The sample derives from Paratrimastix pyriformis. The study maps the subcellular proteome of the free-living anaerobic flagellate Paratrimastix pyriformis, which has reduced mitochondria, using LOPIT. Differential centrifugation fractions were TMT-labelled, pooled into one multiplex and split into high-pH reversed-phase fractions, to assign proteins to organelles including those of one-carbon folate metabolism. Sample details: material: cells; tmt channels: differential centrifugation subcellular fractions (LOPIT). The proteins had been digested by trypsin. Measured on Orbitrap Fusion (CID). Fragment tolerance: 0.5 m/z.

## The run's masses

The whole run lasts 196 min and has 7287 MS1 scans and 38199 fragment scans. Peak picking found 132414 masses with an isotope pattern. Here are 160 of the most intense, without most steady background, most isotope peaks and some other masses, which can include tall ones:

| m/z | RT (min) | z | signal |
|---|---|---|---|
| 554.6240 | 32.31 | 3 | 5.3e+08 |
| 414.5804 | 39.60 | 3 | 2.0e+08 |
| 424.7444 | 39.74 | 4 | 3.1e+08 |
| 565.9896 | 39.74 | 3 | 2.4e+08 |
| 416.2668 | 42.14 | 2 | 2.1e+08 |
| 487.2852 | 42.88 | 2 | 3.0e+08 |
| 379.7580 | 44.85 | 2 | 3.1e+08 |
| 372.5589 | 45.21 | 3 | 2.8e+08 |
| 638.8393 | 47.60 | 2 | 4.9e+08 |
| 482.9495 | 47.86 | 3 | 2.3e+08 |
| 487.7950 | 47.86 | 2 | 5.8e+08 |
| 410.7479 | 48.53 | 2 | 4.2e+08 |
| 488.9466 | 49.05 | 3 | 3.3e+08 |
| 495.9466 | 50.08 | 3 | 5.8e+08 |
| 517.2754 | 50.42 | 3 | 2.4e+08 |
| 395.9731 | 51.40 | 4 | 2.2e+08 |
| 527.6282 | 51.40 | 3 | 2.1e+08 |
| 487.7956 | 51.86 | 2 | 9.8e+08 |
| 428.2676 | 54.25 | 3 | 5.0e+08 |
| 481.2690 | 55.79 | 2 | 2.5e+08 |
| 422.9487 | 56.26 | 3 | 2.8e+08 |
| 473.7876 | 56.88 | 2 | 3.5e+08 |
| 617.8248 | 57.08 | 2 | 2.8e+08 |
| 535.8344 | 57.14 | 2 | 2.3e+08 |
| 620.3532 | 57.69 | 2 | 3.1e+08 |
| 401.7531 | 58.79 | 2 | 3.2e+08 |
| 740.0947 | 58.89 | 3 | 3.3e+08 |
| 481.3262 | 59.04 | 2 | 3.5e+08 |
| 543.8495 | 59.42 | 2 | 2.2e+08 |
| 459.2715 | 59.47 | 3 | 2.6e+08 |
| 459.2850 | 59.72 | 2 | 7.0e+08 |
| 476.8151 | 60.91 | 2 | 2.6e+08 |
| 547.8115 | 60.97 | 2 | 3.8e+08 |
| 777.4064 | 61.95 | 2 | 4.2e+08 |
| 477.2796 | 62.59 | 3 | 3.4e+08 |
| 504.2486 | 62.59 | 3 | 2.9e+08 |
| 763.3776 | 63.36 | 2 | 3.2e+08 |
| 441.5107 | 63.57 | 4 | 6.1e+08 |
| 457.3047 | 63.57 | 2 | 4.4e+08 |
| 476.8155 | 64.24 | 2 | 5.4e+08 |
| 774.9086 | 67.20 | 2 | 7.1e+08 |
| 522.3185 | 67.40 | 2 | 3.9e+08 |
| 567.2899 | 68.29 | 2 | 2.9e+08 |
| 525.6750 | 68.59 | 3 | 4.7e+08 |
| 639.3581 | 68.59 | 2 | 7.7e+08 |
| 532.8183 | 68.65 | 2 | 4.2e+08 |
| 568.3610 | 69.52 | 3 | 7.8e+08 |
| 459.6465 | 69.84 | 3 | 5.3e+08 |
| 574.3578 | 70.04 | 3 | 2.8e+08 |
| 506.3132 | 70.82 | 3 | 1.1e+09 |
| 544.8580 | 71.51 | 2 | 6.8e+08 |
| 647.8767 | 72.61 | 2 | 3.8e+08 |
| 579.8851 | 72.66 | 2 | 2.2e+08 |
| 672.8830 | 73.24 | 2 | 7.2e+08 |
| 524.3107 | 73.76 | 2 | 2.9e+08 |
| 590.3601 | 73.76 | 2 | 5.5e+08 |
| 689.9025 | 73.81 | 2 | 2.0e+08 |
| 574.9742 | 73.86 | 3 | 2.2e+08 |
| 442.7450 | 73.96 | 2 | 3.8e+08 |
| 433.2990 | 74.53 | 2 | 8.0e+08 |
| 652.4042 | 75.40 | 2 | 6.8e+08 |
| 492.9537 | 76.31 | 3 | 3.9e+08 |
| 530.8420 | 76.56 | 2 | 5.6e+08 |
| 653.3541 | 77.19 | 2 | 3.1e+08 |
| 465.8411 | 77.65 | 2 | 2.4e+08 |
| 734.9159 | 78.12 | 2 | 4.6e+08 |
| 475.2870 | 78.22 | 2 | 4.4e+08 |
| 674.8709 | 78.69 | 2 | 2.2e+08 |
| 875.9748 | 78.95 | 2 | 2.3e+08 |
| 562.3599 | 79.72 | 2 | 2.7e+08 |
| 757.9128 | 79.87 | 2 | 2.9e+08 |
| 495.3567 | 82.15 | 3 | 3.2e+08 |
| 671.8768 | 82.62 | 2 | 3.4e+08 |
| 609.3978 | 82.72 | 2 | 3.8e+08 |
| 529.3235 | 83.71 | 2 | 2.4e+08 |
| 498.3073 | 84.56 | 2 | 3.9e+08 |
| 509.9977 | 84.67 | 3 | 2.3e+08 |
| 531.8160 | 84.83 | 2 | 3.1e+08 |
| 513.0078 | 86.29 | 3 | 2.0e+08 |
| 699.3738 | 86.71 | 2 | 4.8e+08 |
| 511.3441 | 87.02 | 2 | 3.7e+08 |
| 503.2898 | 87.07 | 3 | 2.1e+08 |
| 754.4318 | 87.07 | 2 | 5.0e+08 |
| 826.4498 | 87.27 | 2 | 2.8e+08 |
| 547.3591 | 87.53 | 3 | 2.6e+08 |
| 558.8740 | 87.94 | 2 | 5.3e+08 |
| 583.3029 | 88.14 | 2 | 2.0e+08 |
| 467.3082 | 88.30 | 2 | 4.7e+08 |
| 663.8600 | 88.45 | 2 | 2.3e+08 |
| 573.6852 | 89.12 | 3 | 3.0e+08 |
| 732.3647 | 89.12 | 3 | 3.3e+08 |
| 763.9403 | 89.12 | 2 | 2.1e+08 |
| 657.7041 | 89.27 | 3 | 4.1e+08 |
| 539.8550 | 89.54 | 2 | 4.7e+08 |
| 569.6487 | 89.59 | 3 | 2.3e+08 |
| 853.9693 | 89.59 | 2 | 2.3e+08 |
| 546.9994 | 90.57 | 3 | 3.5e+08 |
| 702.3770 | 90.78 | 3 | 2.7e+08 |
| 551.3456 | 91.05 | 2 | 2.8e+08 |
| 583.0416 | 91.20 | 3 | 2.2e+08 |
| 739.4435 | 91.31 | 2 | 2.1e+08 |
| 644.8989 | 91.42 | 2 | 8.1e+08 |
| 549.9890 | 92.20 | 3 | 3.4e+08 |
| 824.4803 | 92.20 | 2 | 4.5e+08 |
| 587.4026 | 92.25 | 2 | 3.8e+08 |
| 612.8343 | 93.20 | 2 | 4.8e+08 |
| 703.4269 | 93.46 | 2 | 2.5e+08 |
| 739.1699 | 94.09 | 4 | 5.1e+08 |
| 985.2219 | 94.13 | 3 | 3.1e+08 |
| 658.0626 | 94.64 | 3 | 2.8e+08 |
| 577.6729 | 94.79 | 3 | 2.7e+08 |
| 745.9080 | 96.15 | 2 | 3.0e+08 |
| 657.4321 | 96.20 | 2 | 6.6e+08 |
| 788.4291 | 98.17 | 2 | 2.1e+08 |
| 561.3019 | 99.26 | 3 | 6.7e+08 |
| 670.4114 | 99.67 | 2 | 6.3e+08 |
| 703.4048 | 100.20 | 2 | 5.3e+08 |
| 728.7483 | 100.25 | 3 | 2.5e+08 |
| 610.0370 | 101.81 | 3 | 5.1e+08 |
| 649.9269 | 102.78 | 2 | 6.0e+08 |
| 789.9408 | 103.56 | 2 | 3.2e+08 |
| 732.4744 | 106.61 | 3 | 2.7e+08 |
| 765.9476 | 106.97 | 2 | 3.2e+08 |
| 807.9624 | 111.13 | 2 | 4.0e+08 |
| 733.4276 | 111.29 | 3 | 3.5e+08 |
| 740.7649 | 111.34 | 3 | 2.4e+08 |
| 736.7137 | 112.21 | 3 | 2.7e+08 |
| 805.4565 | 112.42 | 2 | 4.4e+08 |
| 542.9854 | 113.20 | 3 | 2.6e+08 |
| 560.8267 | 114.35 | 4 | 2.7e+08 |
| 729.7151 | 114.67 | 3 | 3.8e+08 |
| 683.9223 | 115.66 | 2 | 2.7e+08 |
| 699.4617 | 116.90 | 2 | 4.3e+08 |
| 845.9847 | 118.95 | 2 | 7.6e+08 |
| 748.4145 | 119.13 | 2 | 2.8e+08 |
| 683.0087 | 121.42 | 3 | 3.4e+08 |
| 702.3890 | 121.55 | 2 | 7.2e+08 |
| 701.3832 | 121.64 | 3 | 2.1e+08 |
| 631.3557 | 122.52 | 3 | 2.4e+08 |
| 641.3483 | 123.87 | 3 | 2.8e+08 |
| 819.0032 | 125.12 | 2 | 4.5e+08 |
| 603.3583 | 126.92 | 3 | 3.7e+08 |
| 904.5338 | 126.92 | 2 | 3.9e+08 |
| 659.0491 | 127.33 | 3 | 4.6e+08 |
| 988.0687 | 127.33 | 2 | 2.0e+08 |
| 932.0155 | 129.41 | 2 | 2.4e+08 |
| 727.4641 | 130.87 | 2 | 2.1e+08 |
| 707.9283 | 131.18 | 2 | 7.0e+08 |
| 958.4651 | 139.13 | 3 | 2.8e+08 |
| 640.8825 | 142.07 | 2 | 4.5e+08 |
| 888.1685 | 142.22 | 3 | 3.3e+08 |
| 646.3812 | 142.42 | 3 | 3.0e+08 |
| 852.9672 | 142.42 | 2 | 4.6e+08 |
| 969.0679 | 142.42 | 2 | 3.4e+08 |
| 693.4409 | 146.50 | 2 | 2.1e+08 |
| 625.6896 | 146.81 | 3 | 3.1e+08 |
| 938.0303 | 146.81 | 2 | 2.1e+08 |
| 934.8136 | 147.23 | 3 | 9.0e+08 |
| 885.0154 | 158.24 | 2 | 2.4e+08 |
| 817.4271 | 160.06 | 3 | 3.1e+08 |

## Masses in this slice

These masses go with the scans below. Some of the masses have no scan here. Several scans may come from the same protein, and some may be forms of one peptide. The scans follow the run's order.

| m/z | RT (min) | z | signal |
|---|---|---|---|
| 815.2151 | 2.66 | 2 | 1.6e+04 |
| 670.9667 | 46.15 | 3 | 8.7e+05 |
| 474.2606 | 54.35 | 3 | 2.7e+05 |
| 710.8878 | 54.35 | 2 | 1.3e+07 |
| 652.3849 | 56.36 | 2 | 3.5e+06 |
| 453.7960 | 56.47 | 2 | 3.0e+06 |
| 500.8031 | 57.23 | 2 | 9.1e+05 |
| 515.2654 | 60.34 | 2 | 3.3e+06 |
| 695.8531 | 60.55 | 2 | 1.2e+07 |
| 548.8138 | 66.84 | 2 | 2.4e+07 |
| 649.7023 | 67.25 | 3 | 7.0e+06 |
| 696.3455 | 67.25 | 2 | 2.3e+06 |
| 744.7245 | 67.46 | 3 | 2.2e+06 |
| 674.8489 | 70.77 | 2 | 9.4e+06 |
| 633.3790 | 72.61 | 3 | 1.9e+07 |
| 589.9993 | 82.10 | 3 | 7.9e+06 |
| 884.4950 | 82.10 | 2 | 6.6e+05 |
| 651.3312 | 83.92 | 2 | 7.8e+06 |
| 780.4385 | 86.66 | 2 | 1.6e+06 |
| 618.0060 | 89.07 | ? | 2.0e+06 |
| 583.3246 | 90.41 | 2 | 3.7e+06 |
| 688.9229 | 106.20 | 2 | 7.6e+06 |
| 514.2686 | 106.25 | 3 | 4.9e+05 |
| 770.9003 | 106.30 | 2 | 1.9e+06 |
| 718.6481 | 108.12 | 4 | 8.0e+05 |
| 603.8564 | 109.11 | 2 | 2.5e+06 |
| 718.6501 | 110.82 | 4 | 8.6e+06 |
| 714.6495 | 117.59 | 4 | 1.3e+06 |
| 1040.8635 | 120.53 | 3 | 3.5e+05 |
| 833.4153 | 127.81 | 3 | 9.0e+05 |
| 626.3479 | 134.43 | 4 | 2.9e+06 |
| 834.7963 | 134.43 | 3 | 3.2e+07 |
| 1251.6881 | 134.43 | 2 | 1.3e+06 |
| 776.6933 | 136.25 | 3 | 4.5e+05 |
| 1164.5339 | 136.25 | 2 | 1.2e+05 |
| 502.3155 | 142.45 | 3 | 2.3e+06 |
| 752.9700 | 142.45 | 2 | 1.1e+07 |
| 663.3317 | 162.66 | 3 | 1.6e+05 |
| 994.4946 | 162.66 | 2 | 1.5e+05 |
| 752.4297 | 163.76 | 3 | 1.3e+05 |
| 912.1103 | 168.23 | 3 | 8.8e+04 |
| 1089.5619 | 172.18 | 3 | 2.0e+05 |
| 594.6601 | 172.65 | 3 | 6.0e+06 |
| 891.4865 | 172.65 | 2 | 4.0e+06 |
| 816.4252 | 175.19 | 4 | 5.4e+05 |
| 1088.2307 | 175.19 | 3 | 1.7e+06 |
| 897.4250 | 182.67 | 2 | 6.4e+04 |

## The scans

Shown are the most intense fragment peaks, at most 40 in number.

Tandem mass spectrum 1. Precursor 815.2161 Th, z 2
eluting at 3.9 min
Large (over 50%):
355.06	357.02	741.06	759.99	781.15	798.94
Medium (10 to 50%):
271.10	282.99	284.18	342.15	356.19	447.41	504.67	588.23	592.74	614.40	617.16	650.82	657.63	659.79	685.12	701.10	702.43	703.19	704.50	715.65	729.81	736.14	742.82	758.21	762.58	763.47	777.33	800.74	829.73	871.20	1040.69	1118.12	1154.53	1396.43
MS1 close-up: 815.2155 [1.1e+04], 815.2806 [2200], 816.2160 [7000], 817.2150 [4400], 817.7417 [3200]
What each peak is: no ion series assigned
Likeliest peptide: none found

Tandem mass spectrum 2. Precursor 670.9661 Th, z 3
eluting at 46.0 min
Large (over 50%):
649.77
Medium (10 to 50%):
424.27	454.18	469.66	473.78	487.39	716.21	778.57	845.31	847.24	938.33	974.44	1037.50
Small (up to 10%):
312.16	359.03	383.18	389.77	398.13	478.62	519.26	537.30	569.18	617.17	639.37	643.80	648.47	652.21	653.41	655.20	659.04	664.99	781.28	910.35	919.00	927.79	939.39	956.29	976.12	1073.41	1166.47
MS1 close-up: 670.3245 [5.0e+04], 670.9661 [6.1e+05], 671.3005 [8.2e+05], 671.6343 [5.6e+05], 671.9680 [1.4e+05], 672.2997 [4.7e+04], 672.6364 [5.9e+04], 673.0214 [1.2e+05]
What each peak is: {"312.16": "y2", "383.18": "y3", "454.18": "y4", "569.18": "y5", "716.21": "y6", "845.31": "y7", "974.44": "y8", "1073.41": "y9", "537.30": "y9++", "617.17": "y10++", "359.03": "b1", "778.57": "b4", "938.33": "b5", "469.66": "b5++", "1037.50": "b6", "1166.47": "b7", "648.47": "b8++", "919.00": "b13++", "956.29": "y8-H2O", "478.62": "y8-H2O++", "639.37": "b8-H2O++", "487.39": "b2 or y8++", "664.99": "parent-H2O+++", "939.39": "b5 iso1"}
Likeliest peptide: [TMT6plex]-EQYQC[Carbamidomethyl]VEEM[Oxidation]DAAHR
Confidence: high, 99%

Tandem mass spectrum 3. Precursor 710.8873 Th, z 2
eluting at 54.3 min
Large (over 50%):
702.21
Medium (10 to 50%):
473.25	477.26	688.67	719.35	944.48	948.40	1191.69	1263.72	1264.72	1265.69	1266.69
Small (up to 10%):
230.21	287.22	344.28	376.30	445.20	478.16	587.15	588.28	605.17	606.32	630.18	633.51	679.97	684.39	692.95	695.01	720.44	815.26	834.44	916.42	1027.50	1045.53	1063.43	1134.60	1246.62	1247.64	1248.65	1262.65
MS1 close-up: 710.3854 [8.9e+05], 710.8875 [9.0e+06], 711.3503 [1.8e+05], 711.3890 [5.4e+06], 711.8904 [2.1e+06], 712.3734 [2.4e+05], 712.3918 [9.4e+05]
What each peak is: {"376.30": "y1", "477.26": "y2", "606.32": "y3", "719.35": "y4", "834.44": "y5", "948.40": "y6", "1134.60": "y8", "287.22": "b1", "344.28": "b2", "473.25": "b3", "587.15": "b4", "815.26": "b6", "944.48": "b7", "1045.53": "b8", "684.39": "b5-H2O", "1027.50": "b8-H2O", "445.20": "a3", "916.42": "a7", "478.16": "y2 iso1", "720.44": "y4 iso1"}
Likeliest peptide: [TMT6plex]-GGENDLETK[TMT6plex]
Confidence: high, 99%

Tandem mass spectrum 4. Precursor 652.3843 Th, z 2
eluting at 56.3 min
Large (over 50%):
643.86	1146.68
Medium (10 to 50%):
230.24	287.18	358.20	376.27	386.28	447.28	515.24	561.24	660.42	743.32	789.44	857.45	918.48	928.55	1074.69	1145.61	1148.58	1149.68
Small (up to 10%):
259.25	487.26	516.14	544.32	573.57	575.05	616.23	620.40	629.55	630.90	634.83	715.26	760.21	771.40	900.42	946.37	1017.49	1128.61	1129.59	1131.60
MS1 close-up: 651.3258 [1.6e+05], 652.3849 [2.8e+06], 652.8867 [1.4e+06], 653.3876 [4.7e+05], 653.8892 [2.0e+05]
What each peak is: {"376.27": "y1", "447.28": "y2", "561.24": "y3", "660.42": "y4", "789.44": "y5", "918.48": "y6", "1017.49": "y7", "287.18": "b1", "386.28": "b2", "515.24": "b3", "743.32": "b5", "857.45": "b6", "928.55": "b7", "544.32": "y3-NH3", "771.40": "y5-H2O", "259.25": "a1", "487.26": "a3", "358.20": "a2 or y1-H2O", "516.14": "b3 iso1"}
Likeliest peptide: [TMT6plex]-GVEEVNAK[TMT6plex]
Confidence: high, 99%

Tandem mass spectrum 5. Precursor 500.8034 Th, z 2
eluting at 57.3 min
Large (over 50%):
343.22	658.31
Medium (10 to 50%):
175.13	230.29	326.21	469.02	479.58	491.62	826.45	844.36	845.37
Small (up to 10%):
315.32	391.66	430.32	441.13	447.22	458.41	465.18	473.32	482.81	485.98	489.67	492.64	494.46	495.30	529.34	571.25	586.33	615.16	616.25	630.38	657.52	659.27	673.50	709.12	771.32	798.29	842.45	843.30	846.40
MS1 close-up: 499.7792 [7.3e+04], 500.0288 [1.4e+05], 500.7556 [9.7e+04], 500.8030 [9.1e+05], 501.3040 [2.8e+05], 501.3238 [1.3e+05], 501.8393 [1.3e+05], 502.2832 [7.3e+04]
What each peak is: {"175.13": "y1", "571.25": "y5", "658.31": "y6", "430.32": "b2", "529.34": "b3", "826.45": "b6", "326.21": "y3-NH3", "315.32": "a1", "630.38": "a4", "343.22": "y3 or b1", "491.62": "parent-H2O++", "659.27": "y6 iso1"}
Likeliest peptide: [TMT6plex]-ISVEPAR
Confidence: fairly high, 85%
Lower-ranked matches: something unlisted [very low, 15%]

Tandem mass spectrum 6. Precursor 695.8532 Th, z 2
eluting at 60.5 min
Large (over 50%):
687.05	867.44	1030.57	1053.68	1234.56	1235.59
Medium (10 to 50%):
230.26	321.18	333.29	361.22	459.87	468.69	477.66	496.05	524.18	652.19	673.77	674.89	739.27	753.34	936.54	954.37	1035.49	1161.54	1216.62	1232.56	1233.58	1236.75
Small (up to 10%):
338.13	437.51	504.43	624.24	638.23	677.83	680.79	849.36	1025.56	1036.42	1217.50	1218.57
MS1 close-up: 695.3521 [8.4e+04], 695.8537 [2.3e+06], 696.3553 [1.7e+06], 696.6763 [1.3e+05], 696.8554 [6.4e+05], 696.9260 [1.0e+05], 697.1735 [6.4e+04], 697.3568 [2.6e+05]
What each peak is: {"338.13": "y2", "437.51": "y3", "638.23": "y5", "739.27": "y6", "867.44": "y7", "1030.57": "y8", "361.22": "b1", "652.19": "b3", "753.34": "b4", "954.37": "b6", "1053.68": "b7", "1216.62": "b8", "321.18": "y2-NH3", "936.54": "b6-H2O", "1035.49": "b7-H2O", "333.29": "a1", "496.05": "a2", "624.24": "a3", "1025.56": "a7", "524.18": "y4 or b2", "687.05": "parent-H2O++", "1036.42": "b7-H2O iso1", "1217.50": "b8 iso1"}
Likeliest peptide: [TMT6plex]-MYQTNSVYR
Confidence: high, 99%

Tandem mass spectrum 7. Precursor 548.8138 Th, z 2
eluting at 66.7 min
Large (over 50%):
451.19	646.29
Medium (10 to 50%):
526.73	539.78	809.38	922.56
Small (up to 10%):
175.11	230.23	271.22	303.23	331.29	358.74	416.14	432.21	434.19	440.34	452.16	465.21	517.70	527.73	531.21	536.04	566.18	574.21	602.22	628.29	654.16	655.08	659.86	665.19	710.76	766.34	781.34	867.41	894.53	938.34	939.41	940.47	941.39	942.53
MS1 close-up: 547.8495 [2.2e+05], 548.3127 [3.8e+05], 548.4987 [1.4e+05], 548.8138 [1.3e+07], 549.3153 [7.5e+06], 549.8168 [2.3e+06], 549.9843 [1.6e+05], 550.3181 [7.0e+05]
What each peak is: {"175.11": "y1", "451.19": "y3", "766.34": "y6", "331.29": "b1", "432.21": "b2", "531.21": "b3", "646.29": "b4", "809.38": "b5", "922.56": "b6", "434.19": "y3-NH3", "539.78": "parent-H2O++", "452.16": "y3 iso1"}
Likeliest peptide: [TMT6plex]-TTVDYLR
Confidence: high, 99%

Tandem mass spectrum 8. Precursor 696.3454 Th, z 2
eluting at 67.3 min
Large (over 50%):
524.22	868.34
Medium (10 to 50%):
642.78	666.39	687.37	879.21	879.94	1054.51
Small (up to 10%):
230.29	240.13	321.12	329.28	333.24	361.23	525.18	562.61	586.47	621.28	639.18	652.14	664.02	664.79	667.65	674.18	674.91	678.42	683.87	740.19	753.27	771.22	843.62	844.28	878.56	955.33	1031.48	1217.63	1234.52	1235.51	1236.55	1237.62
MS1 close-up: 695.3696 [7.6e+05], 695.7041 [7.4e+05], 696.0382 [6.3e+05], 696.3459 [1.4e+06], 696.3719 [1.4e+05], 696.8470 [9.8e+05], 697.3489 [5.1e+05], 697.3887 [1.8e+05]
Against scan 6, the neutral mass is about 0.98 Da heavier. Shared peaks include scan 6's b1, b3 and b4.
What each peak is: {"639.18": "y5", "740.19": "y6", "868.34": "y7", "1031.48": "y8", "361.23": "b1", "652.14": "b3", "753.27": "b4", "955.33": "b6", "1054.51": "b7", "1217.63": "b8", "321.12": "y2-NH3", "621.28": "y5-H2O", "333.24": "a1", "524.22": "y4 or b2", "687.37": "parent-H2O++"}
Likeliest peptide: [TMT6plex]-MYQTN[Deamidated]SVYR
Confidence: low, 60%
Lower-ranked matches: something unlisted [low, 40%]

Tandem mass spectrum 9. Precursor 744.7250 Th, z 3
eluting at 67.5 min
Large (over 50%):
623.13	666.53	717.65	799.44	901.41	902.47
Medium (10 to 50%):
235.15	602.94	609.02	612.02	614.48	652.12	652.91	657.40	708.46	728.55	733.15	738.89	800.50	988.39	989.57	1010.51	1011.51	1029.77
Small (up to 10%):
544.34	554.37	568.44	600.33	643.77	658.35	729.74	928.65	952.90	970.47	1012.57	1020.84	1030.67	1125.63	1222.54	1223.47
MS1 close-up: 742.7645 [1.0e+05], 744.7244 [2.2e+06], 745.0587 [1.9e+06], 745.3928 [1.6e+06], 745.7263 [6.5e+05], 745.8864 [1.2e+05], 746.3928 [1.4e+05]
What each peak is: {"901.41": "y9", "988.39": "y10", "1125.63": "y11", "1222.54": "y12", "612.02": "y12++", "717.65": "y14++", "952.90": "y19++", "544.34": "b3", "657.40": "b4", "728.55": "b5", "799.44": "b6", "1010.51": "b8", "623.13": "b10++", "666.53": "b11++", "928.65": "b17++", "1029.77": "b19++", "600.33": "y6-H2O", "970.47": "y10-H2O", "602.94": "y12-H2O++", "708.46": "y14-H2O++", "738.89": "parent-H2O+++", "658.35": "b4 iso1", "729.74": "b5 iso1", "800.50": "b6 iso1", "902.47": "y9 iso1", "989.57": "y10 iso1", "1011.51": "b8 iso1"}
Likeliest peptide: [TMT6plex]-VSQLAAPNPHSPGEAAVSDR
Confidence: high, 99%

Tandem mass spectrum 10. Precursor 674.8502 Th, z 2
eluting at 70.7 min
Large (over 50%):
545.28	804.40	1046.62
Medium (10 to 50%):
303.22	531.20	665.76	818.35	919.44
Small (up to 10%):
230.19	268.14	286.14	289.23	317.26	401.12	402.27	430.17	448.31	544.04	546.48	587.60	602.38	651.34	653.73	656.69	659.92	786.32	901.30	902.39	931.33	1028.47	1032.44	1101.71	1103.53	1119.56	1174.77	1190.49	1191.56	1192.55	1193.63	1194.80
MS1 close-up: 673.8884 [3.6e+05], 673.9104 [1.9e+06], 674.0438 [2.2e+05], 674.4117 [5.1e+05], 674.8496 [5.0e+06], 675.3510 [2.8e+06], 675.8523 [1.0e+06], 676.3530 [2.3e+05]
What each peak is: {"303.22": "y3", "531.20": "y5", "804.40": "y8", "919.44": "y9", "1032.44": "y10", "317.26": "b1", "430.17": "b2", "545.28": "b3", "602.38": "b4", "818.35": "b6", "931.33": "b7", "1046.62": "b8", "1103.53": "b9", "1174.77": "b10", "286.14": "y3-NH3", "401.12": "y4-NH3", "786.32": "y8-H2O", "901.30": "y9-H2O", "1028.47": "b8-H2O", "289.23": "a1", "402.27": "a2", "665.76": "parent-H2O++"}
Likeliest peptide: [TMT6plex]-SLN[Deamidated]GSELDGAR
Confidence: high, 99%

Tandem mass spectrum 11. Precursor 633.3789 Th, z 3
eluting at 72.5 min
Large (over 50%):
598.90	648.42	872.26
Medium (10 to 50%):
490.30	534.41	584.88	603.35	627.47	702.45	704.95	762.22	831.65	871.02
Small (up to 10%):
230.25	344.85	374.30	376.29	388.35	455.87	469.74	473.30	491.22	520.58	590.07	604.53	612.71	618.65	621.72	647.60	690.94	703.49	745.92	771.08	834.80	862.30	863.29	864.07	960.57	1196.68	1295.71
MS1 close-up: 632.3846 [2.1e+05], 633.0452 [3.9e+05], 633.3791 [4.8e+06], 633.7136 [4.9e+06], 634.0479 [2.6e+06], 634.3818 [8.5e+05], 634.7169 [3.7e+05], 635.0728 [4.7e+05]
What each peak is: {"376.29": "y1", "490.30": "y2", "603.35": "y3", "702.45": "y4", "831.65": "y5", "960.57": "y6", "344.85": "b2++", "388.35": "b3++", "469.74": "b4++", "534.41": "b5++", "1196.68": "b6", "598.90": "b6++", "1295.71": "b7", "648.42": "b7++", "704.95": "b8++", "762.22": "b9++", "473.30": "y2-NH3", "627.47": "parent-H2O+++", "491.22": "y2 iso1", "604.53": "y3 iso1", "703.49": "y4 iso1"}
Likeliest peptide: [TMT6plex]-K[TMT6plex]TSYEEVINK[TMT6plex]
Confidence: high, 99%

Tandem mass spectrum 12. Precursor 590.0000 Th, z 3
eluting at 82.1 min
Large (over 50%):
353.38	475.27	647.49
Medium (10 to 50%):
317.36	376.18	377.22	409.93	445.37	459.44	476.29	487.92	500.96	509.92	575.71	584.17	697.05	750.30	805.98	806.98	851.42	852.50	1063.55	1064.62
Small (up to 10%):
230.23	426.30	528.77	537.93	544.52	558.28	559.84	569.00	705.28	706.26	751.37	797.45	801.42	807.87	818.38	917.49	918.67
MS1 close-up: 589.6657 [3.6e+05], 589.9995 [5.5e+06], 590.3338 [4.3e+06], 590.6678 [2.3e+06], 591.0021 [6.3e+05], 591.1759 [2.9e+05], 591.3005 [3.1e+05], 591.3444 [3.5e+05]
What each peak is: {"376.18": "y1", "475.27": "y2", "750.30": "y4", "851.42": "y5", "426.30": "y5++", "1063.55": "y7", "705.28": "b4", "353.38": "b4++", "818.38": "b5", "409.93": "b5++", "917.49": "b6", "459.44": "b6++", "509.92": "b7++", "647.49": "b9++", "697.05": "b10++", "801.42": "b5-NH3", "500.96": "b7-H2O++", "584.17": "parent-H2O+++", "377.22": "y1 iso1", "476.29": "y2 iso1", "751.37": "y4 iso1", "852.50": "y5 iso1", "1064.62": "y7 iso1"}
Likeliest peptide: [TMT6plex]-RFGDIVTC[Carbamidomethyl]DVK[TMT6plex]
Confidence: high, 99%

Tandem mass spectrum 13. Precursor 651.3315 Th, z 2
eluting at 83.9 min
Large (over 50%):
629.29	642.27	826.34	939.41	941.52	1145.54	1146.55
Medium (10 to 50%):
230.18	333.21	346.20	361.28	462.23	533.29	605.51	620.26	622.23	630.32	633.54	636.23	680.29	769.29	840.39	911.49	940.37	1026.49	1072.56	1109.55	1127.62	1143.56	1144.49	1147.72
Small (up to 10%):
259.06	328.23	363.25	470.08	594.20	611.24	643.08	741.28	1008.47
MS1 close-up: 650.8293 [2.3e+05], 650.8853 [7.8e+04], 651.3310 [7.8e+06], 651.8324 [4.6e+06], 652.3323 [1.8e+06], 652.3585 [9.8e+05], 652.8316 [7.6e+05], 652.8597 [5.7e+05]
What each peak is: {"363.25": "y3", "533.29": "y5", "680.29": "y6", "840.39": "y7", "941.52": "y8", "361.28": "b1", "462.23": "b2", "622.23": "b3", "769.29": "b4", "826.34": "b5", "939.41": "b6", "1026.49": "b7", "1127.62": "b8", "259.06": "y2-NH3", "346.20": "y3-NH3", "1008.47": "b7-H2O", "1109.55": "b8-H2O", "333.21": "a1", "594.20": "a3", "741.28": "a4", "911.49": "a6", "642.27": "parent-H2O++", "940.37": "b6 iso1"}
Likeliest peptide: [TMT6plex]-MTC[Carbamidomethyl]FGISTR
Confidence: high, 99%

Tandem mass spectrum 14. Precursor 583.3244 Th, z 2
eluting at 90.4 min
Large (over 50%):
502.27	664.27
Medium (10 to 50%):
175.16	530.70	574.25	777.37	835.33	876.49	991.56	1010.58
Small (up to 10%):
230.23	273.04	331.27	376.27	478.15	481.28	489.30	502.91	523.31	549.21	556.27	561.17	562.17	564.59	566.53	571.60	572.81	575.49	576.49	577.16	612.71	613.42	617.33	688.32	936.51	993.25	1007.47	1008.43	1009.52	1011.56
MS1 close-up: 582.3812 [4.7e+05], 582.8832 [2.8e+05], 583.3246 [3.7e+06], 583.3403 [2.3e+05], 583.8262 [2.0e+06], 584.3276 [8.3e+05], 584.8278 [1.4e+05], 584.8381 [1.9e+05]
What each peak is: {"175.16": "y1", "502.27": "y4", "617.33": "y5", "688.32": "y6", "835.33": "y7", "331.27": "b1", "478.15": "b2", "549.21": "b3", "664.27": "b4", "777.37": "b5", "876.49": "b6", "991.56": "b7", "273.04": "y2-NH3", "574.25": "parent-H2O++"}
Likeliest peptide: [TMT6plex]-TFADIVDR
Confidence: high, 99%

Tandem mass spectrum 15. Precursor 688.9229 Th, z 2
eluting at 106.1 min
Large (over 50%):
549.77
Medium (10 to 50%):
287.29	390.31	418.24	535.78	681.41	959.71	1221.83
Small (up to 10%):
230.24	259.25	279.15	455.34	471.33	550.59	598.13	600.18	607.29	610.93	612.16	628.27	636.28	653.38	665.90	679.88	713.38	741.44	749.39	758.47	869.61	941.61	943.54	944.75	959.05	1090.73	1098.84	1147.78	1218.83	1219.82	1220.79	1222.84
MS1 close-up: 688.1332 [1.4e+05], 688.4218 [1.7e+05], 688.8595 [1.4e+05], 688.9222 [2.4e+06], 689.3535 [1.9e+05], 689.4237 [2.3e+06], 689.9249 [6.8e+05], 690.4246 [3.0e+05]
What each peak is: {"279.15": "y2", "636.28": "y3", "749.39": "y4", "959.71": "y6", "1090.73": "y7", "287.29": "b1", "418.24": "b2", "628.27": "b4", "741.44": "b5", "1098.84": "b6", "549.77": "b6++", "941.61": "y6-H2O", "259.25": "a1", "390.31": "a2", "679.88": "parent-H2O++"}
Likeliest peptide: [TMT6plex]-GMPILK[TMT6plex]PY
Confidence: high, 99%

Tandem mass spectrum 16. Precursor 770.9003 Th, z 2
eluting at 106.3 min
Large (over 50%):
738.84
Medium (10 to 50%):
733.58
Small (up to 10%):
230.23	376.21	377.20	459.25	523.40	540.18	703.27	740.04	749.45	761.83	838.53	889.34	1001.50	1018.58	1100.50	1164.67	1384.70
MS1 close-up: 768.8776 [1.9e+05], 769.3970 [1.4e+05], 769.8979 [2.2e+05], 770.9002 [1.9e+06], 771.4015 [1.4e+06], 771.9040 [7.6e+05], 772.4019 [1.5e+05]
What each peak is: {"376.21": "y1", "377.20": "b1", "889.34": "b4", "1018.58": "b5"}
Likeliest peptide: [TMT6plex]-FYYWEM[Oxidation]K[TMT6plex]
Confidence: fairly high, 90%

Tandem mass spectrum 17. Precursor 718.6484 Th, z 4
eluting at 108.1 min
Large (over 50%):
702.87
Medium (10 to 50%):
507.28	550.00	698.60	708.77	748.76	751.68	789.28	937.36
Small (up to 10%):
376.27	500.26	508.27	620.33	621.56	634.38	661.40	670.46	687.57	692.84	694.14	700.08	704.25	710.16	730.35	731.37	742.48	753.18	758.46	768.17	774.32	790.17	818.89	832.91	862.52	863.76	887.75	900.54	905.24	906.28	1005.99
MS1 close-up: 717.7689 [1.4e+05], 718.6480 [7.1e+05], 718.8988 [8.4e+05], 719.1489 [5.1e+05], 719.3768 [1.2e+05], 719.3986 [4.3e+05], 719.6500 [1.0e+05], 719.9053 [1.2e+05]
What each peak is: {"376.27": "y1", "507.28": "y2", "620.33": "y3", "862.52": "y5", "500.26": "y6++", "550.00": "b6++", "863.76": "b11++", "937.36": "b12++", "751.68": "b15+++", "789.28": "b16+++", "702.87": "b14-H2O+++", "708.77": "b9++ or b14+++", "508.27": "y2 iso1"}
Likeliest peptide: [TMT6plex]-GMPILK[TMT6plex]PYGYFM[Oxidation]HNQIMK[TMT6plex]
Confidence: fairly high, 95%

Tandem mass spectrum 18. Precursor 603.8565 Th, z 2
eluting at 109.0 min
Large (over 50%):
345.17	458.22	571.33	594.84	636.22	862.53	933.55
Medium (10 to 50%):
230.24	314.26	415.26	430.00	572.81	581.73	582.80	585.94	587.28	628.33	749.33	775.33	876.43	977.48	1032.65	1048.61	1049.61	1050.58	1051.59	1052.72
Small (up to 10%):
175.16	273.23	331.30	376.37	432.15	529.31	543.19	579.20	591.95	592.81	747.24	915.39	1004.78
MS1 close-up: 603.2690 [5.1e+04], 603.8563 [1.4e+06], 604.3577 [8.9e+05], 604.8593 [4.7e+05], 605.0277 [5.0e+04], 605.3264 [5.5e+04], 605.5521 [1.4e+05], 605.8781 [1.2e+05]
What each peak is: {"175.16": "y1", "331.30": "y3", "432.15": "y4", "579.20": "y5", "636.22": "y6", "749.33": "y7", "862.53": "y8", "345.17": "b1", "458.22": "b2", "571.33": "b3", "628.33": "b4", "775.33": "b5", "876.43": "b6", "933.55": "b7", "1032.65": "b8", "415.26": "y4-NH3", "915.39": "b7-H2O", "543.19": "a3", "594.84": "parent-H2O++"}
Likeliest peptide: [TMT6plex]-DLLGFTGVR
Confidence: high, 99%

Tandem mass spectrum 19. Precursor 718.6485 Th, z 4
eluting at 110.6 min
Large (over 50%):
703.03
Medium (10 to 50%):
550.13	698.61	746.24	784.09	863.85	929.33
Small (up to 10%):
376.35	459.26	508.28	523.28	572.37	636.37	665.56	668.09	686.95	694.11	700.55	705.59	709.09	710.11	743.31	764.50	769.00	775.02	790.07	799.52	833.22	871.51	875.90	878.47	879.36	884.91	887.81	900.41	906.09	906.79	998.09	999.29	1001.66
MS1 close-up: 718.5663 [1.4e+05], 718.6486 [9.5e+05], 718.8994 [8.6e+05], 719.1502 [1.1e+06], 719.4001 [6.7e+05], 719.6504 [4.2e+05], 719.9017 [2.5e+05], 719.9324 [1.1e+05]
Same precursor as scan 17, but 2 min later. A modification may sit on another residue here, which would move the fragments between the two sites. The peaks in common include scan 17's b6++, b11++ and y1.
What each peak is: {"376.35": "y1", "523.28": "y2", "636.37": "y3", "764.50": "y4", "878.47": "y5", "550.13": "b6++", "790.07": "b10++", "863.85": "b11++", "929.33": "b12++", "665.56": "b13+++", "784.09": "b16+++", "746.24": "b15+++ or y4-H2O"}
Likeliest peptide: [TMT6plex]-GMPILK[TMT6plex]PYGYFMHNQIM[Oxidation]K[TMT6plex]
Confidence: high, 99%

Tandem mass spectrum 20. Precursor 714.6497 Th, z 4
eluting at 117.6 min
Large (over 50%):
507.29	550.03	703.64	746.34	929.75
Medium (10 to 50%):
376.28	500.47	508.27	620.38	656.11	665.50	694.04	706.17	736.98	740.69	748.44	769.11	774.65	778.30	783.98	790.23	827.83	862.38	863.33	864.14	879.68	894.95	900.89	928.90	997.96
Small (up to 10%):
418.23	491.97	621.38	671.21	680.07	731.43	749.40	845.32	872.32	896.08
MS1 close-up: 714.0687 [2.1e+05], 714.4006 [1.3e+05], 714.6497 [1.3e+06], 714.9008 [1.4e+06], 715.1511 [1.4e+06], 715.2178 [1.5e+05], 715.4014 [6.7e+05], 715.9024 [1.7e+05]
Against scan 17, the neutral mass is about 15.99 Da lighter. The peaks in common include that scan's b6++, b11++, y1, y2, y3, y5 and y6++. Moved by the same mass, divided by the ion's charge: scan 17's b12++ to 928.90, b15+++ to 746.34, b16+++ to 783.98.
What each peak is: {"376.28": "y1", "507.29": "y2", "620.38": "y3", "748.44": "y4", "862.38": "y5", "500.47": "y6++", "879.68": "y12++", "418.23": "b2", "550.03": "b6++", "680.07": "b8++", "790.23": "b10++", "863.33": "b11++", "928.90": "b12++", "997.96": "b13++", "665.50": "b13+++", "703.64": "b14+++", "746.34": "b15+++", "783.98": "b16+++", "731.43": "y4-NH3", "508.27": "y2 iso1", "621.38": "y3 iso1"}
Likeliest peptide: [TMT6plex]-GMPILK[TMT6plex]PYGYFMHNQIMK[TMT6plex]
Confidence: high, 99%

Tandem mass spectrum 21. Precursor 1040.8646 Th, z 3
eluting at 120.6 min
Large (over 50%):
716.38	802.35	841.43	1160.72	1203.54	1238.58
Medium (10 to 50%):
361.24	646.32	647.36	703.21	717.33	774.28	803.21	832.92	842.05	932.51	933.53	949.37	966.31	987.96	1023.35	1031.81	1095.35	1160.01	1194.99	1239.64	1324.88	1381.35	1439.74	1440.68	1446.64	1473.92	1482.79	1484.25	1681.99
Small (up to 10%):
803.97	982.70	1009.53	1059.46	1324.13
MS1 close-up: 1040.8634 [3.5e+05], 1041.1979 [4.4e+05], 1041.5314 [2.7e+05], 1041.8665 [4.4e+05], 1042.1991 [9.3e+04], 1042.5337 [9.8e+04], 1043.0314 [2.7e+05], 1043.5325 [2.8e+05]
What each peak is: no ion series assigned
Likeliest peptide: unassigned

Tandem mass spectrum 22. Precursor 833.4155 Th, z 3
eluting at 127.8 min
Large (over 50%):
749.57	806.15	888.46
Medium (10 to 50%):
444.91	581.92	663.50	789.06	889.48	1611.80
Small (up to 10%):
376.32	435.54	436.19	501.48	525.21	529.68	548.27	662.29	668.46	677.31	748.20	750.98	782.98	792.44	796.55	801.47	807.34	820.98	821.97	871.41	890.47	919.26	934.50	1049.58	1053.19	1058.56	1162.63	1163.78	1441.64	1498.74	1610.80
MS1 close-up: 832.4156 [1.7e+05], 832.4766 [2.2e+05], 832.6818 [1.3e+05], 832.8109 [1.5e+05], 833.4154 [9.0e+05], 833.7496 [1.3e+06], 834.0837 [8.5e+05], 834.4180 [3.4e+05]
What each peak is: {"376.32": "y1", "548.27": "y3", "662.29": "y4", "888.46": "y6", "444.91": "y6++", "501.48": "y7++", "1058.56": "y8", "529.68": "y8++", "782.98": "y12++", "677.31": "b4", "934.50": "b6", "1049.58": "b7", "1162.63": "b8", "581.92": "b8++", "663.50": "b9++", "749.57": "b11++", "1610.80": "b12", "806.15": "b12++", "871.41": "y6-NH3", "1053.19": "b17-H2O++", "889.48": "y6 iso1", "1163.78": "b8 iso1"}
Likeliest peptide: [TMT6plex]-C[Carbamidomethyl]ISSAWDIYDGLPENGDK[TMT6plex]
Confidence: high, 99%

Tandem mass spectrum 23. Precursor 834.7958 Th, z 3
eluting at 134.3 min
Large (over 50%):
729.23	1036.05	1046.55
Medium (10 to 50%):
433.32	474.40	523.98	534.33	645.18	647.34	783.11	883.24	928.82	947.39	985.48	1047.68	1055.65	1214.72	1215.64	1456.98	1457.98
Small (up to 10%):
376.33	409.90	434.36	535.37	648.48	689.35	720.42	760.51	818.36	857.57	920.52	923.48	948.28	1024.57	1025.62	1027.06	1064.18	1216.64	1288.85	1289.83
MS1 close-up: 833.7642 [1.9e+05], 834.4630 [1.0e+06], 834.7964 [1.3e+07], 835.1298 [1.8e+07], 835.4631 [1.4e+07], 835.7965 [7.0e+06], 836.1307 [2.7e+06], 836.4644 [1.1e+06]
What each peak is: {"376.33": "y1", "433.32": "y2", "534.33": "y3", "647.34": "y4", "760.51": "y5", "920.52": "y6", "1288.85": "y10", "645.18": "y10++", "1456.98": "y12", "729.23": "y12++", "689.35": "b5", "818.36": "b6", "409.90": "b6++", "947.39": "b7", "474.40": "b7++", "1046.55": "b8", "523.98": "b8++", "1214.72": "b10", "928.82": "b16++", "985.48": "b17++", "1064.18": "b19++", "783.11": "b14-H2O++", "535.37": "y3 iso1", "648.48": "y4 iso1", "948.28": "b7 iso1", "1047.68": "b8 iso1", "1215.64": "b10 iso1", "1289.83": "y10 iso1", "1457.98": "y12 iso1"}
Likeliest peptide: [TMT6plex]-GFSPAEEVPAPGTLC[Carbamidomethyl]IITGK[TMT6plex]
Confidence: high, 99%

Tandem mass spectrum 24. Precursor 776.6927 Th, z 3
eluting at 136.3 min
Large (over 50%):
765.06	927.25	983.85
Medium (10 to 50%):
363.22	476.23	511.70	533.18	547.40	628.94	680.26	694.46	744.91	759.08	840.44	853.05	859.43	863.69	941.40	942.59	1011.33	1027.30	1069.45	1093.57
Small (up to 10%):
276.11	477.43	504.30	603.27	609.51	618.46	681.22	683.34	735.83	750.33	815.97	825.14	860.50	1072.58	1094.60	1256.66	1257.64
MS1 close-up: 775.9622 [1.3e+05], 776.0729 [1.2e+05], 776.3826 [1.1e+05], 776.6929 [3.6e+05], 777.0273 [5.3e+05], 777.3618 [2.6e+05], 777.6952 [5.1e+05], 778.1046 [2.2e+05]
Compared with scan 13, this peptide measures about 1026.41 Da heavier. The peaks in common include that scan's y3, y5, y6, y7 and y8.
What each peak is: {"276.11": "y2", "363.22": "y3", "476.23": "y4", "533.18": "y5", "680.26": "y6", "840.44": "y7", "941.40": "y8", "1072.58": "y9", "618.46": "y10++", "859.43": "b5", "511.70": "b6++", "1093.57": "b7", "547.40": "b7++", "1256.66": "b8", "628.94": "b8++", "694.46": "b9++", "744.91": "b10++", "825.14": "b11++", "927.25": "b13++", "983.85": "b14++", "1027.30": "b15++", "609.51": "y10-H2O++", "815.97": "b11-H2O++", "735.83": "y12++ or b10-H2O++", "681.22": "y6 iso1", "860.50": "b5 iso1", "1094.60": "b7 iso1"}
Likeliest peptide: [TMT6plex]-ENAWEYAYMTC[Carbamidomethyl]FGISTR
Confidence: high, 99%

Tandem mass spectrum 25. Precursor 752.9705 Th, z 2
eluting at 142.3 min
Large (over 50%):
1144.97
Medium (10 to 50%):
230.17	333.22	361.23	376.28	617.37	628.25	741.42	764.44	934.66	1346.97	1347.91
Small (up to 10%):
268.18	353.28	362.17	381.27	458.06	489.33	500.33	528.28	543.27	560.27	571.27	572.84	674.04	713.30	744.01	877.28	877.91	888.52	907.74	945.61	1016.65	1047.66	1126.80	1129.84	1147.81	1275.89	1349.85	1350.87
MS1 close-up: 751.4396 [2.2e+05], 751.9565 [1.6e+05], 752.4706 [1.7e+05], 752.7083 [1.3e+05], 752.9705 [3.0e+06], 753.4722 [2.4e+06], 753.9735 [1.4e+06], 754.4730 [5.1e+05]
What each peak is: {"376.28": "y1", "489.33": "y2", "560.27": "y3", "617.37": "y4", "764.44": "y5", "934.66": "y7", "1047.66": "y8", "572.84": "y9++", "361.23": "b1", "571.27": "b3", "628.25": "b4", "741.42": "b5", "888.52": "b6", "945.61": "b7", "1016.65": "b8", "1129.84": "b9", "333.22": "a1", "744.01": "parent-H2O++", "362.17": "b1 iso1"}
Likeliest peptide: [TMT6plex]-MPLGIFGALK[TMT6plex]
Confidence: high, 99%

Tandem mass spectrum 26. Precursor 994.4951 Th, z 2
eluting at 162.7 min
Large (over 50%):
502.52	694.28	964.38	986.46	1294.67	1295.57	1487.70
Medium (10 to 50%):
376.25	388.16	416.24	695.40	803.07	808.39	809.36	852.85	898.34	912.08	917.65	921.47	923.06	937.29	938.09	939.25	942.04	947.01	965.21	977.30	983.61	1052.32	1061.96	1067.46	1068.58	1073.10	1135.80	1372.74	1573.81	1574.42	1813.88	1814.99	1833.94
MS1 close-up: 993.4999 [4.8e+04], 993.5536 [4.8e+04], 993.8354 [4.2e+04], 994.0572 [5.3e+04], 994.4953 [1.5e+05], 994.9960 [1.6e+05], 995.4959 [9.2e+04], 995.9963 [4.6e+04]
What each peak is: {"1067.46": "y9", "1294.67": "y11", "416.24": "b1", "694.28": "b3", "808.39": "b4", "921.47": "b5", "1052.32": "b6", "1813.88": "b13", "388.16": "a1", "986.46": "parent-NH3++", "695.40": "b3 iso1", "809.36": "b4 iso1"}
Likeliest peptide: [TMT6plex]-WYDNIMTFADIVDR
Confidence: high, 99%

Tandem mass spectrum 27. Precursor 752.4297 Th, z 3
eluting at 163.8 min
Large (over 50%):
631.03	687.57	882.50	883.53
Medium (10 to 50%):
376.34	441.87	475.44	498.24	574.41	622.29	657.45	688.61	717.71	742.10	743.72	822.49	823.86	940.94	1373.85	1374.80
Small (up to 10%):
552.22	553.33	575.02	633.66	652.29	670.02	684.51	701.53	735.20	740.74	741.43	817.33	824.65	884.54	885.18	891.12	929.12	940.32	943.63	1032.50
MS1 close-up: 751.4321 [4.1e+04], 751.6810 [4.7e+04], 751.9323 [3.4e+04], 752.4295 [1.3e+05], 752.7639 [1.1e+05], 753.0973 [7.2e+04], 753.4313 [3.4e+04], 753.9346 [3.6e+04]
What each peak is: {"376.34": "y1", "475.44": "y2", "882.50": "y5", "441.87": "y5++", "498.24": "y6++", "717.71": "y10++", "553.33": "b2", "652.29": "b3", "822.49": "b5", "574.41": "b8++", "631.03": "b9++", "1373.85": "b10", "687.57": "b10++", "891.12": "b13++", "940.94": "b14++", "883.53": "y5 iso1"}
Likeliest peptide: [TMT6plex]-C[Carbamidomethyl]YVVAPPMLLPYFVK[TMT6plex]
Confidence: high, 99%

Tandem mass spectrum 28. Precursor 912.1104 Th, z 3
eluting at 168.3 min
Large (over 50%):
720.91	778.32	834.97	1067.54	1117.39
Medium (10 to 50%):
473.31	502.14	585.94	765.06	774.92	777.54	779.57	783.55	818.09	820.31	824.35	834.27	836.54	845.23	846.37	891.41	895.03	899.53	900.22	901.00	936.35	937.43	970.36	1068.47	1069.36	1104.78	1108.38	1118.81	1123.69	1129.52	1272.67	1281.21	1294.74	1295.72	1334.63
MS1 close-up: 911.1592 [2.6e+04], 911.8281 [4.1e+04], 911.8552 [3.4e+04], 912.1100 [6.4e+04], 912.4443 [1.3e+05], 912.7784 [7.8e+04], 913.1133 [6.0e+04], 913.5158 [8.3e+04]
What each peak is: {"502.14": "y4", "936.35": "y8", "1067.54": "y9", "720.91": "b10++", "778.32": "b11++", "900.22": "b13++", "473.31": "a2", "834.27": "b5 or b12++", "1117.39": "y19++ or b17++", "1068.47": "y9 iso1"}
Likeliest peptide: [TMT6plex]-DREGFAAWYDNIMTFADIVDR
Confidence: fairly high, 90%

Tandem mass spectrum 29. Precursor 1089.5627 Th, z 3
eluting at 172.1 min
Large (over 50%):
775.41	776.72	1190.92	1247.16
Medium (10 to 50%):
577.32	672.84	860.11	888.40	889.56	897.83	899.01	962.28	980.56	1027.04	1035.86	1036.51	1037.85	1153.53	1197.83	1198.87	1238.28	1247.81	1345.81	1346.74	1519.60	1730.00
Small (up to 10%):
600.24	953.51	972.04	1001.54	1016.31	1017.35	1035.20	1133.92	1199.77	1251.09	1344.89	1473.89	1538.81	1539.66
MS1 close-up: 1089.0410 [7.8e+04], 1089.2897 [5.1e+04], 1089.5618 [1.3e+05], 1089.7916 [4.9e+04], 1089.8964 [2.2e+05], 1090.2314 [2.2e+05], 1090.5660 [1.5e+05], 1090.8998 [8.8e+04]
What each peak is: {"775.41": "y7", "888.40": "y8", "1001.54": "y9", "1197.83": "y11", "1344.89": "y12", "672.84": "y12++", "1345.81": "y24++", "577.32": "b3", "1153.53": "b7", "1538.81": "b11", "897.83": "b14++", "962.28": "b15++", "1035.86": "b16++", "1133.92": "b18++", "1198.87": "y11 iso1", "1539.66": "b11 iso1"}
Likeliest peptide: [TMT6plex]-FAEQEW[Trp->Kynurenin]ESQGIQGAQFPVLIPADFLGR
Confidence: very low, 35%
Lower-ranked matches: something unlisted [medium, 65%]

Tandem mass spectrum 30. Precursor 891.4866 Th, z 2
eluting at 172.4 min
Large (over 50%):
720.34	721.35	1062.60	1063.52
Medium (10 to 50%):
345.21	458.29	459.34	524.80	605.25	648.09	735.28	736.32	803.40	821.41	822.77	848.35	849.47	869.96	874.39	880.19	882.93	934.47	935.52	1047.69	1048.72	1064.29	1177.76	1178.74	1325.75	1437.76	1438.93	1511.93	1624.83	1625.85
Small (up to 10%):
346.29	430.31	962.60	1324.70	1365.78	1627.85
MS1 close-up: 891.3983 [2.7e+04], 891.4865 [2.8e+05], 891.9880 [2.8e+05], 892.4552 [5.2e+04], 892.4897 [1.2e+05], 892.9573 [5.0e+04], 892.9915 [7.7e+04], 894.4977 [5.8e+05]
What each peak is: {"735.28": "y6", "848.35": "y7", "1062.60": "y9", "1177.76": "y10", "1324.70": "y11", "1437.76": "y12", "345.21": "b1", "458.29": "b2", "605.25": "b3", "720.34": "b4", "821.41": "b5", "934.47": "b6", "1047.69": "b7", "803.40": "b5-H2O", "430.31": "a2", "882.93": "parent-H2O++", "721.35": "b4 iso1"}
Likeliest peptide: [TMT6plex]-DLFDTIISTFQPR
Confidence: high, 99%

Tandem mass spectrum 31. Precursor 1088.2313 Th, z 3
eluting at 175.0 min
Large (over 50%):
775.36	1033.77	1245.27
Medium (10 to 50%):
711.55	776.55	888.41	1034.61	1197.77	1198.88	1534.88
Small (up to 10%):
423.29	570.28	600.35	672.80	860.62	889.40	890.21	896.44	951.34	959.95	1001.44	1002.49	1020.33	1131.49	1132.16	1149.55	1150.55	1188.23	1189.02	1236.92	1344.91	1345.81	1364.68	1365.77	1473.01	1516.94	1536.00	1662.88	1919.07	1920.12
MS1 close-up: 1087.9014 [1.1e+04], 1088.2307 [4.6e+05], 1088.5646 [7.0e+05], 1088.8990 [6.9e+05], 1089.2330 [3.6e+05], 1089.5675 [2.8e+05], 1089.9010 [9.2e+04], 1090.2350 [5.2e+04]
What each peak is: {"775.36": "y7", "888.41": "y8", "1001.44": "y9", "1197.77": "y11", "1344.91": "y12", "672.80": "y12++", "1473.01": "y13", "1020.33": "b6", "1149.55": "b7", "1364.68": "b9", "711.55": "b10++", "1534.88": "b11", "1662.88": "b12", "860.62": "b13++", "1919.07": "b15", "959.95": "b15++", "1033.77": "b16++", "1188.23": "b19++", "776.55": "y7 iso1", "889.40": "y8 iso1", "1150.55": "b7 iso1", "1198.88": "y11 iso1", "1345.81": "y12 iso1", "1365.77": "b9 iso1", "1536.00": "b11 iso1", "1920.12": "b15 iso1"}
Likeliest peptide: [TMT6plex]-FAEQEWESQGIQGAQFPVLIPADFLGR
Confidence: fairly high, 90%

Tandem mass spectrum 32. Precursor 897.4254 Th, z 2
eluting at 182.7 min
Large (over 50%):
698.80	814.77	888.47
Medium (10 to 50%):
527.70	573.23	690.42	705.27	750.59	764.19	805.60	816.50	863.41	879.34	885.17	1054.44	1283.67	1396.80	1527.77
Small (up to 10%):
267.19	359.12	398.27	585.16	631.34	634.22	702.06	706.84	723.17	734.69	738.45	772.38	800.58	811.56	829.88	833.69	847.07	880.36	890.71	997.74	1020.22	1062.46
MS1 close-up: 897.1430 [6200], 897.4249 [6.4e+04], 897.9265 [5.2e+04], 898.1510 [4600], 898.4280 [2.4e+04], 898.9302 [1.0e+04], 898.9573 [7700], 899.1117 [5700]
What each peak is: {"267.19": "y2", "359.12": "b1", "634.22": "b4", "705.27": "b5", "1054.44": "b7", "1283.67": "b9", "1396.80": "b10", "1527.77": "b11", "398.27": "y3 or b2-H2O", "888.47": "parent-H2O++"}
Likeliest peptide: [TMT6plex]-EGFAAWYDNIMTF
Confidence: high, 99%

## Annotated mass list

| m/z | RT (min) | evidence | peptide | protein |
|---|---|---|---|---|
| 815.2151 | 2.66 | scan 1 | not assigned | - |
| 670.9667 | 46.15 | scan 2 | [TMT6plex]-EQYQC[Carbamidomethyl]VEEM[Oxidation]DAAHR | Syntaxin of plants SYP7 (A0ABQ8UWP0) |
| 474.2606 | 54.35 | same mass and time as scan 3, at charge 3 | [TMT6plex]-GGENDLETK[TMT6plex] | proline--tRNA ligase (A0ABQ8UBN1) |
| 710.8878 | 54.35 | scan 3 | [TMT6plex]-GGENDLETK[TMT6plex] | proline--tRNA ligase (A0ABQ8UBN1) |
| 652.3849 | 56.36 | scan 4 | [TMT6plex]-GVEEVNAK[TMT6plex] | Syntaxin of plants SYP7 (A0ABQ8UWP0) |
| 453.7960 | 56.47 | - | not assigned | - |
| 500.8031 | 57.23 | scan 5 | [TMT6plex]-ISVEPAR | Serine/arginine-rich splicing factor RS2Z32 (A0ABQ8U912) |
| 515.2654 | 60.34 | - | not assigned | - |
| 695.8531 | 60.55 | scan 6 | [TMT6plex]-MYQTNSVYR | proline--tRNA ligase (A0ABQ8UBN1) |
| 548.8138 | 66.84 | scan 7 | [TMT6plex]-TTVDYLR | S1/P1 Nuclease (A0ABQ8UEG6) |
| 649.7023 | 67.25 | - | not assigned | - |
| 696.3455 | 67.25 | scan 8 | [TMT6plex]-MYQTN[Deamidated]SVYR (uncertain) | proline--tRNA ligase (A0ABQ8UBN1), if the peptide is right |
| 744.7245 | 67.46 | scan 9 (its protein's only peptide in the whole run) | [TMT6plex]-VSQLAAPNPHSPGEAAVSDR | F-box domain-containing protein (A0ABQ8UM63) (rests on one peptide) |
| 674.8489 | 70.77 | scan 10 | [TMT6plex]-SLN[Deamidated]GSELDGAR | Serine/arginine-rich splicing factor RS2Z32 (A0ABQ8U912) |
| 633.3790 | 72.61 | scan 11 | [TMT6plex]-K[TMT6plex]TSYEEVINK[TMT6plex] | proline--tRNA ligase (A0ABQ8UBN1) |
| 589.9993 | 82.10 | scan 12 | [TMT6plex]-RFGDIVTC[Carbamidomethyl]DVK[TMT6plex] | Serine/arginine-rich splicing factor RS2Z32 (A0ABQ8U912) |
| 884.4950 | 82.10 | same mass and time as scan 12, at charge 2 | [TMT6plex]-RFGDIVTC[Carbamidomethyl]DVK[TMT6plex] | Serine/arginine-rich splicing factor RS2Z32 (A0ABQ8U912) |
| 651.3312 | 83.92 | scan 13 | [TMT6plex]-MTC[Carbamidomethyl]FGISTR | proline--tRNA ligase (A0ABQ8UBN1) |
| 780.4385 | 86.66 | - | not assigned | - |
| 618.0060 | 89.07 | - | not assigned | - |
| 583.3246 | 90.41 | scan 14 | [TMT6plex]-TFADIVDR | proline--tRNA ligase (A0ABQ8UBN1) |
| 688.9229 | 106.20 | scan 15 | [TMT6plex]-GMPILK[TMT6plex]PY | proline--tRNA ligase (A0ABQ8UBN1) |
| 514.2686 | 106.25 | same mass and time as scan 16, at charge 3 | [TMT6plex]-FYYWEM[Oxidation]K[TMT6plex] | proline--tRNA ligase (A0ABQ8UBN1) |
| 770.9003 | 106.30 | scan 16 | [TMT6plex]-FYYWEM[Oxidation]K[TMT6plex] | proline--tRNA ligase (A0ABQ8UBN1) |
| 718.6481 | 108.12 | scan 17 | [TMT6plex]-GMPILK[TMT6plex]PYGYFM[Oxidation]HNQIMK[TMT6plex] | proline--tRNA ligase (A0ABQ8UBN1) |
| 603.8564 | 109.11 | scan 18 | [TMT6plex]-DLLGFTGVR | proline--tRNA ligase (A0ABQ8UBN1) |
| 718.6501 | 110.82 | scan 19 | [TMT6plex]-GMPILK[TMT6plex]PYGYFMHNQIM[Oxidation]K[TMT6plex] | proline--tRNA ligase (A0ABQ8UBN1) |
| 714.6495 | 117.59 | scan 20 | [TMT6plex]-GMPILK[TMT6plex]PYGYFMHNQIMK[TMT6plex] | proline--tRNA ligase (A0ABQ8UBN1) |
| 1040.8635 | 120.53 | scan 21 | not assigned | - |
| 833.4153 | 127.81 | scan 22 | [TMT6plex]-C[Carbamidomethyl]ISSAWDIYDGLPENGDK[TMT6plex] | Membrane bound O-acyl transferase family protein (A0ABQ8UHG5) |
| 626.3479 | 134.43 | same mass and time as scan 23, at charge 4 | [TMT6plex]-GFSPAEEVPAPGTLC[Carbamidomethyl]IITGK[TMT6plex] | proline--tRNA ligase (A0ABQ8UBN1) |
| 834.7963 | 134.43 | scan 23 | [TMT6plex]-GFSPAEEVPAPGTLC[Carbamidomethyl]IITGK[TMT6plex] | proline--tRNA ligase (A0ABQ8UBN1) |
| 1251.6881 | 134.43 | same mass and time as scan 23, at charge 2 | [TMT6plex]-GFSPAEEVPAPGTLC[Carbamidomethyl]IITGK[TMT6plex] | proline--tRNA ligase (A0ABQ8UBN1) |
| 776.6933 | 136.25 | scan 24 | [TMT6plex]-ENAWEYAYMTC[Carbamidomethyl]FGISTR | proline--tRNA ligase (A0ABQ8UBN1) |
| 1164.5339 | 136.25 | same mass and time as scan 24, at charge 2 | [TMT6plex]-ENAWEYAYMTC[Carbamidomethyl]FGISTR | proline--tRNA ligase (A0ABQ8UBN1) |
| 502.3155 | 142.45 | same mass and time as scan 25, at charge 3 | [TMT6plex]-MPLGIFGALK[TMT6plex] | S1/P1 Nuclease (A0ABQ8UEG6) |
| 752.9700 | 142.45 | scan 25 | [TMT6plex]-MPLGIFGALK[TMT6plex] | S1/P1 Nuclease (A0ABQ8UEG6) |
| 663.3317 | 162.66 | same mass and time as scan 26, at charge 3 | [TMT6plex]-WYDNIMTFADIVDR | proline--tRNA ligase (A0ABQ8UBN1) |
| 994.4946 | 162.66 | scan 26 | [TMT6plex]-WYDNIMTFADIVDR | proline--tRNA ligase (A0ABQ8UBN1) |
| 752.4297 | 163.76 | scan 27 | [TMT6plex]-C[Carbamidomethyl]YVVAPPMLLPYFVK[TMT6plex] | Membrane bound O-acyl transferase family protein (A0ABQ8UHG5) |
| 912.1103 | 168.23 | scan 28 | [TMT6plex]-DREGFAAWYDNIMTFADIVDR | proline--tRNA ligase (A0ABQ8UBN1) |
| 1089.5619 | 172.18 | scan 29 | [TMT6plex]-FAEQEW[Trp->Kynurenin]ESQGIQGAQFPVLIPADFLGR (only a guess) | proline--tRNA ligase (A0ABQ8UBN1), if the peptide is right |
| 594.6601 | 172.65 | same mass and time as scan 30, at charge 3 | [TMT6plex]-DLFDTIISTFQPR | S1/P1 Nuclease (A0ABQ8UEG6) |
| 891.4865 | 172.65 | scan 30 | [TMT6plex]-DLFDTIISTFQPR | S1/P1 Nuclease (A0ABQ8UEG6) |
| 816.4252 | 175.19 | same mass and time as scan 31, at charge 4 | [TMT6plex]-FAEQEWESQGIQGAQFPVLIPADFLGR | proline--tRNA ligase (A0ABQ8UBN1) |
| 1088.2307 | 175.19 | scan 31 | [TMT6plex]-FAEQEWESQGIQGAQFPVLIPADFLGR | proline--tRNA ligase (A0ABQ8UBN1) |
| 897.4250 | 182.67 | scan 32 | [TMT6plex]-EGFAAWYDNIMTF | proline--tRNA ligase (A0ABQ8UBN1) |

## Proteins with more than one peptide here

- Scans 2 and 4: 2 peptides of Syntaxin of plants SYP7 (PAPYR_77, A0ABQ8UWP0). These scans cover residues 123-136 and 289-296 of its 333 residues.
- Scans 3, 6, 11, 13, 14, 15, 16, 17, 18, 19, 20, 23, 24, 26, 28, 31 and 32: 15 peptides of proline--tRNA ligase (PAPYR_8004, A0ABQ8UBN1). These scans cover residues 93-113, 119-163, 181-189, 218-226, 273-281, 333-349, 385-394, 422-428 and 539-558 of its 570 residues. Scans 8 and 29 may belong here too.
- Scans 5, 10 and 12: 3 peptides of Serine/arginine-rich splicing factor RS2Z32 (PAPYR_9212, A0ABQ8U912). These scans cover residues 25-35 and 55-72 of its 229 residues.
- Scans 7, 25 and 30: 3 peptides of S1/P1 Nuclease (PAPYR_6817, A0ABQ8UEG6). These scans cover residues 41-53 and 107-123 of its 387 residues.
- Scans 22 and 27: 2 peptides of Membrane bound O-acyl transferase family protein (PAPYR_6529, A0ABQ8UHG5). These scans cover residues 140-157 and 217-231 of its 490 residues.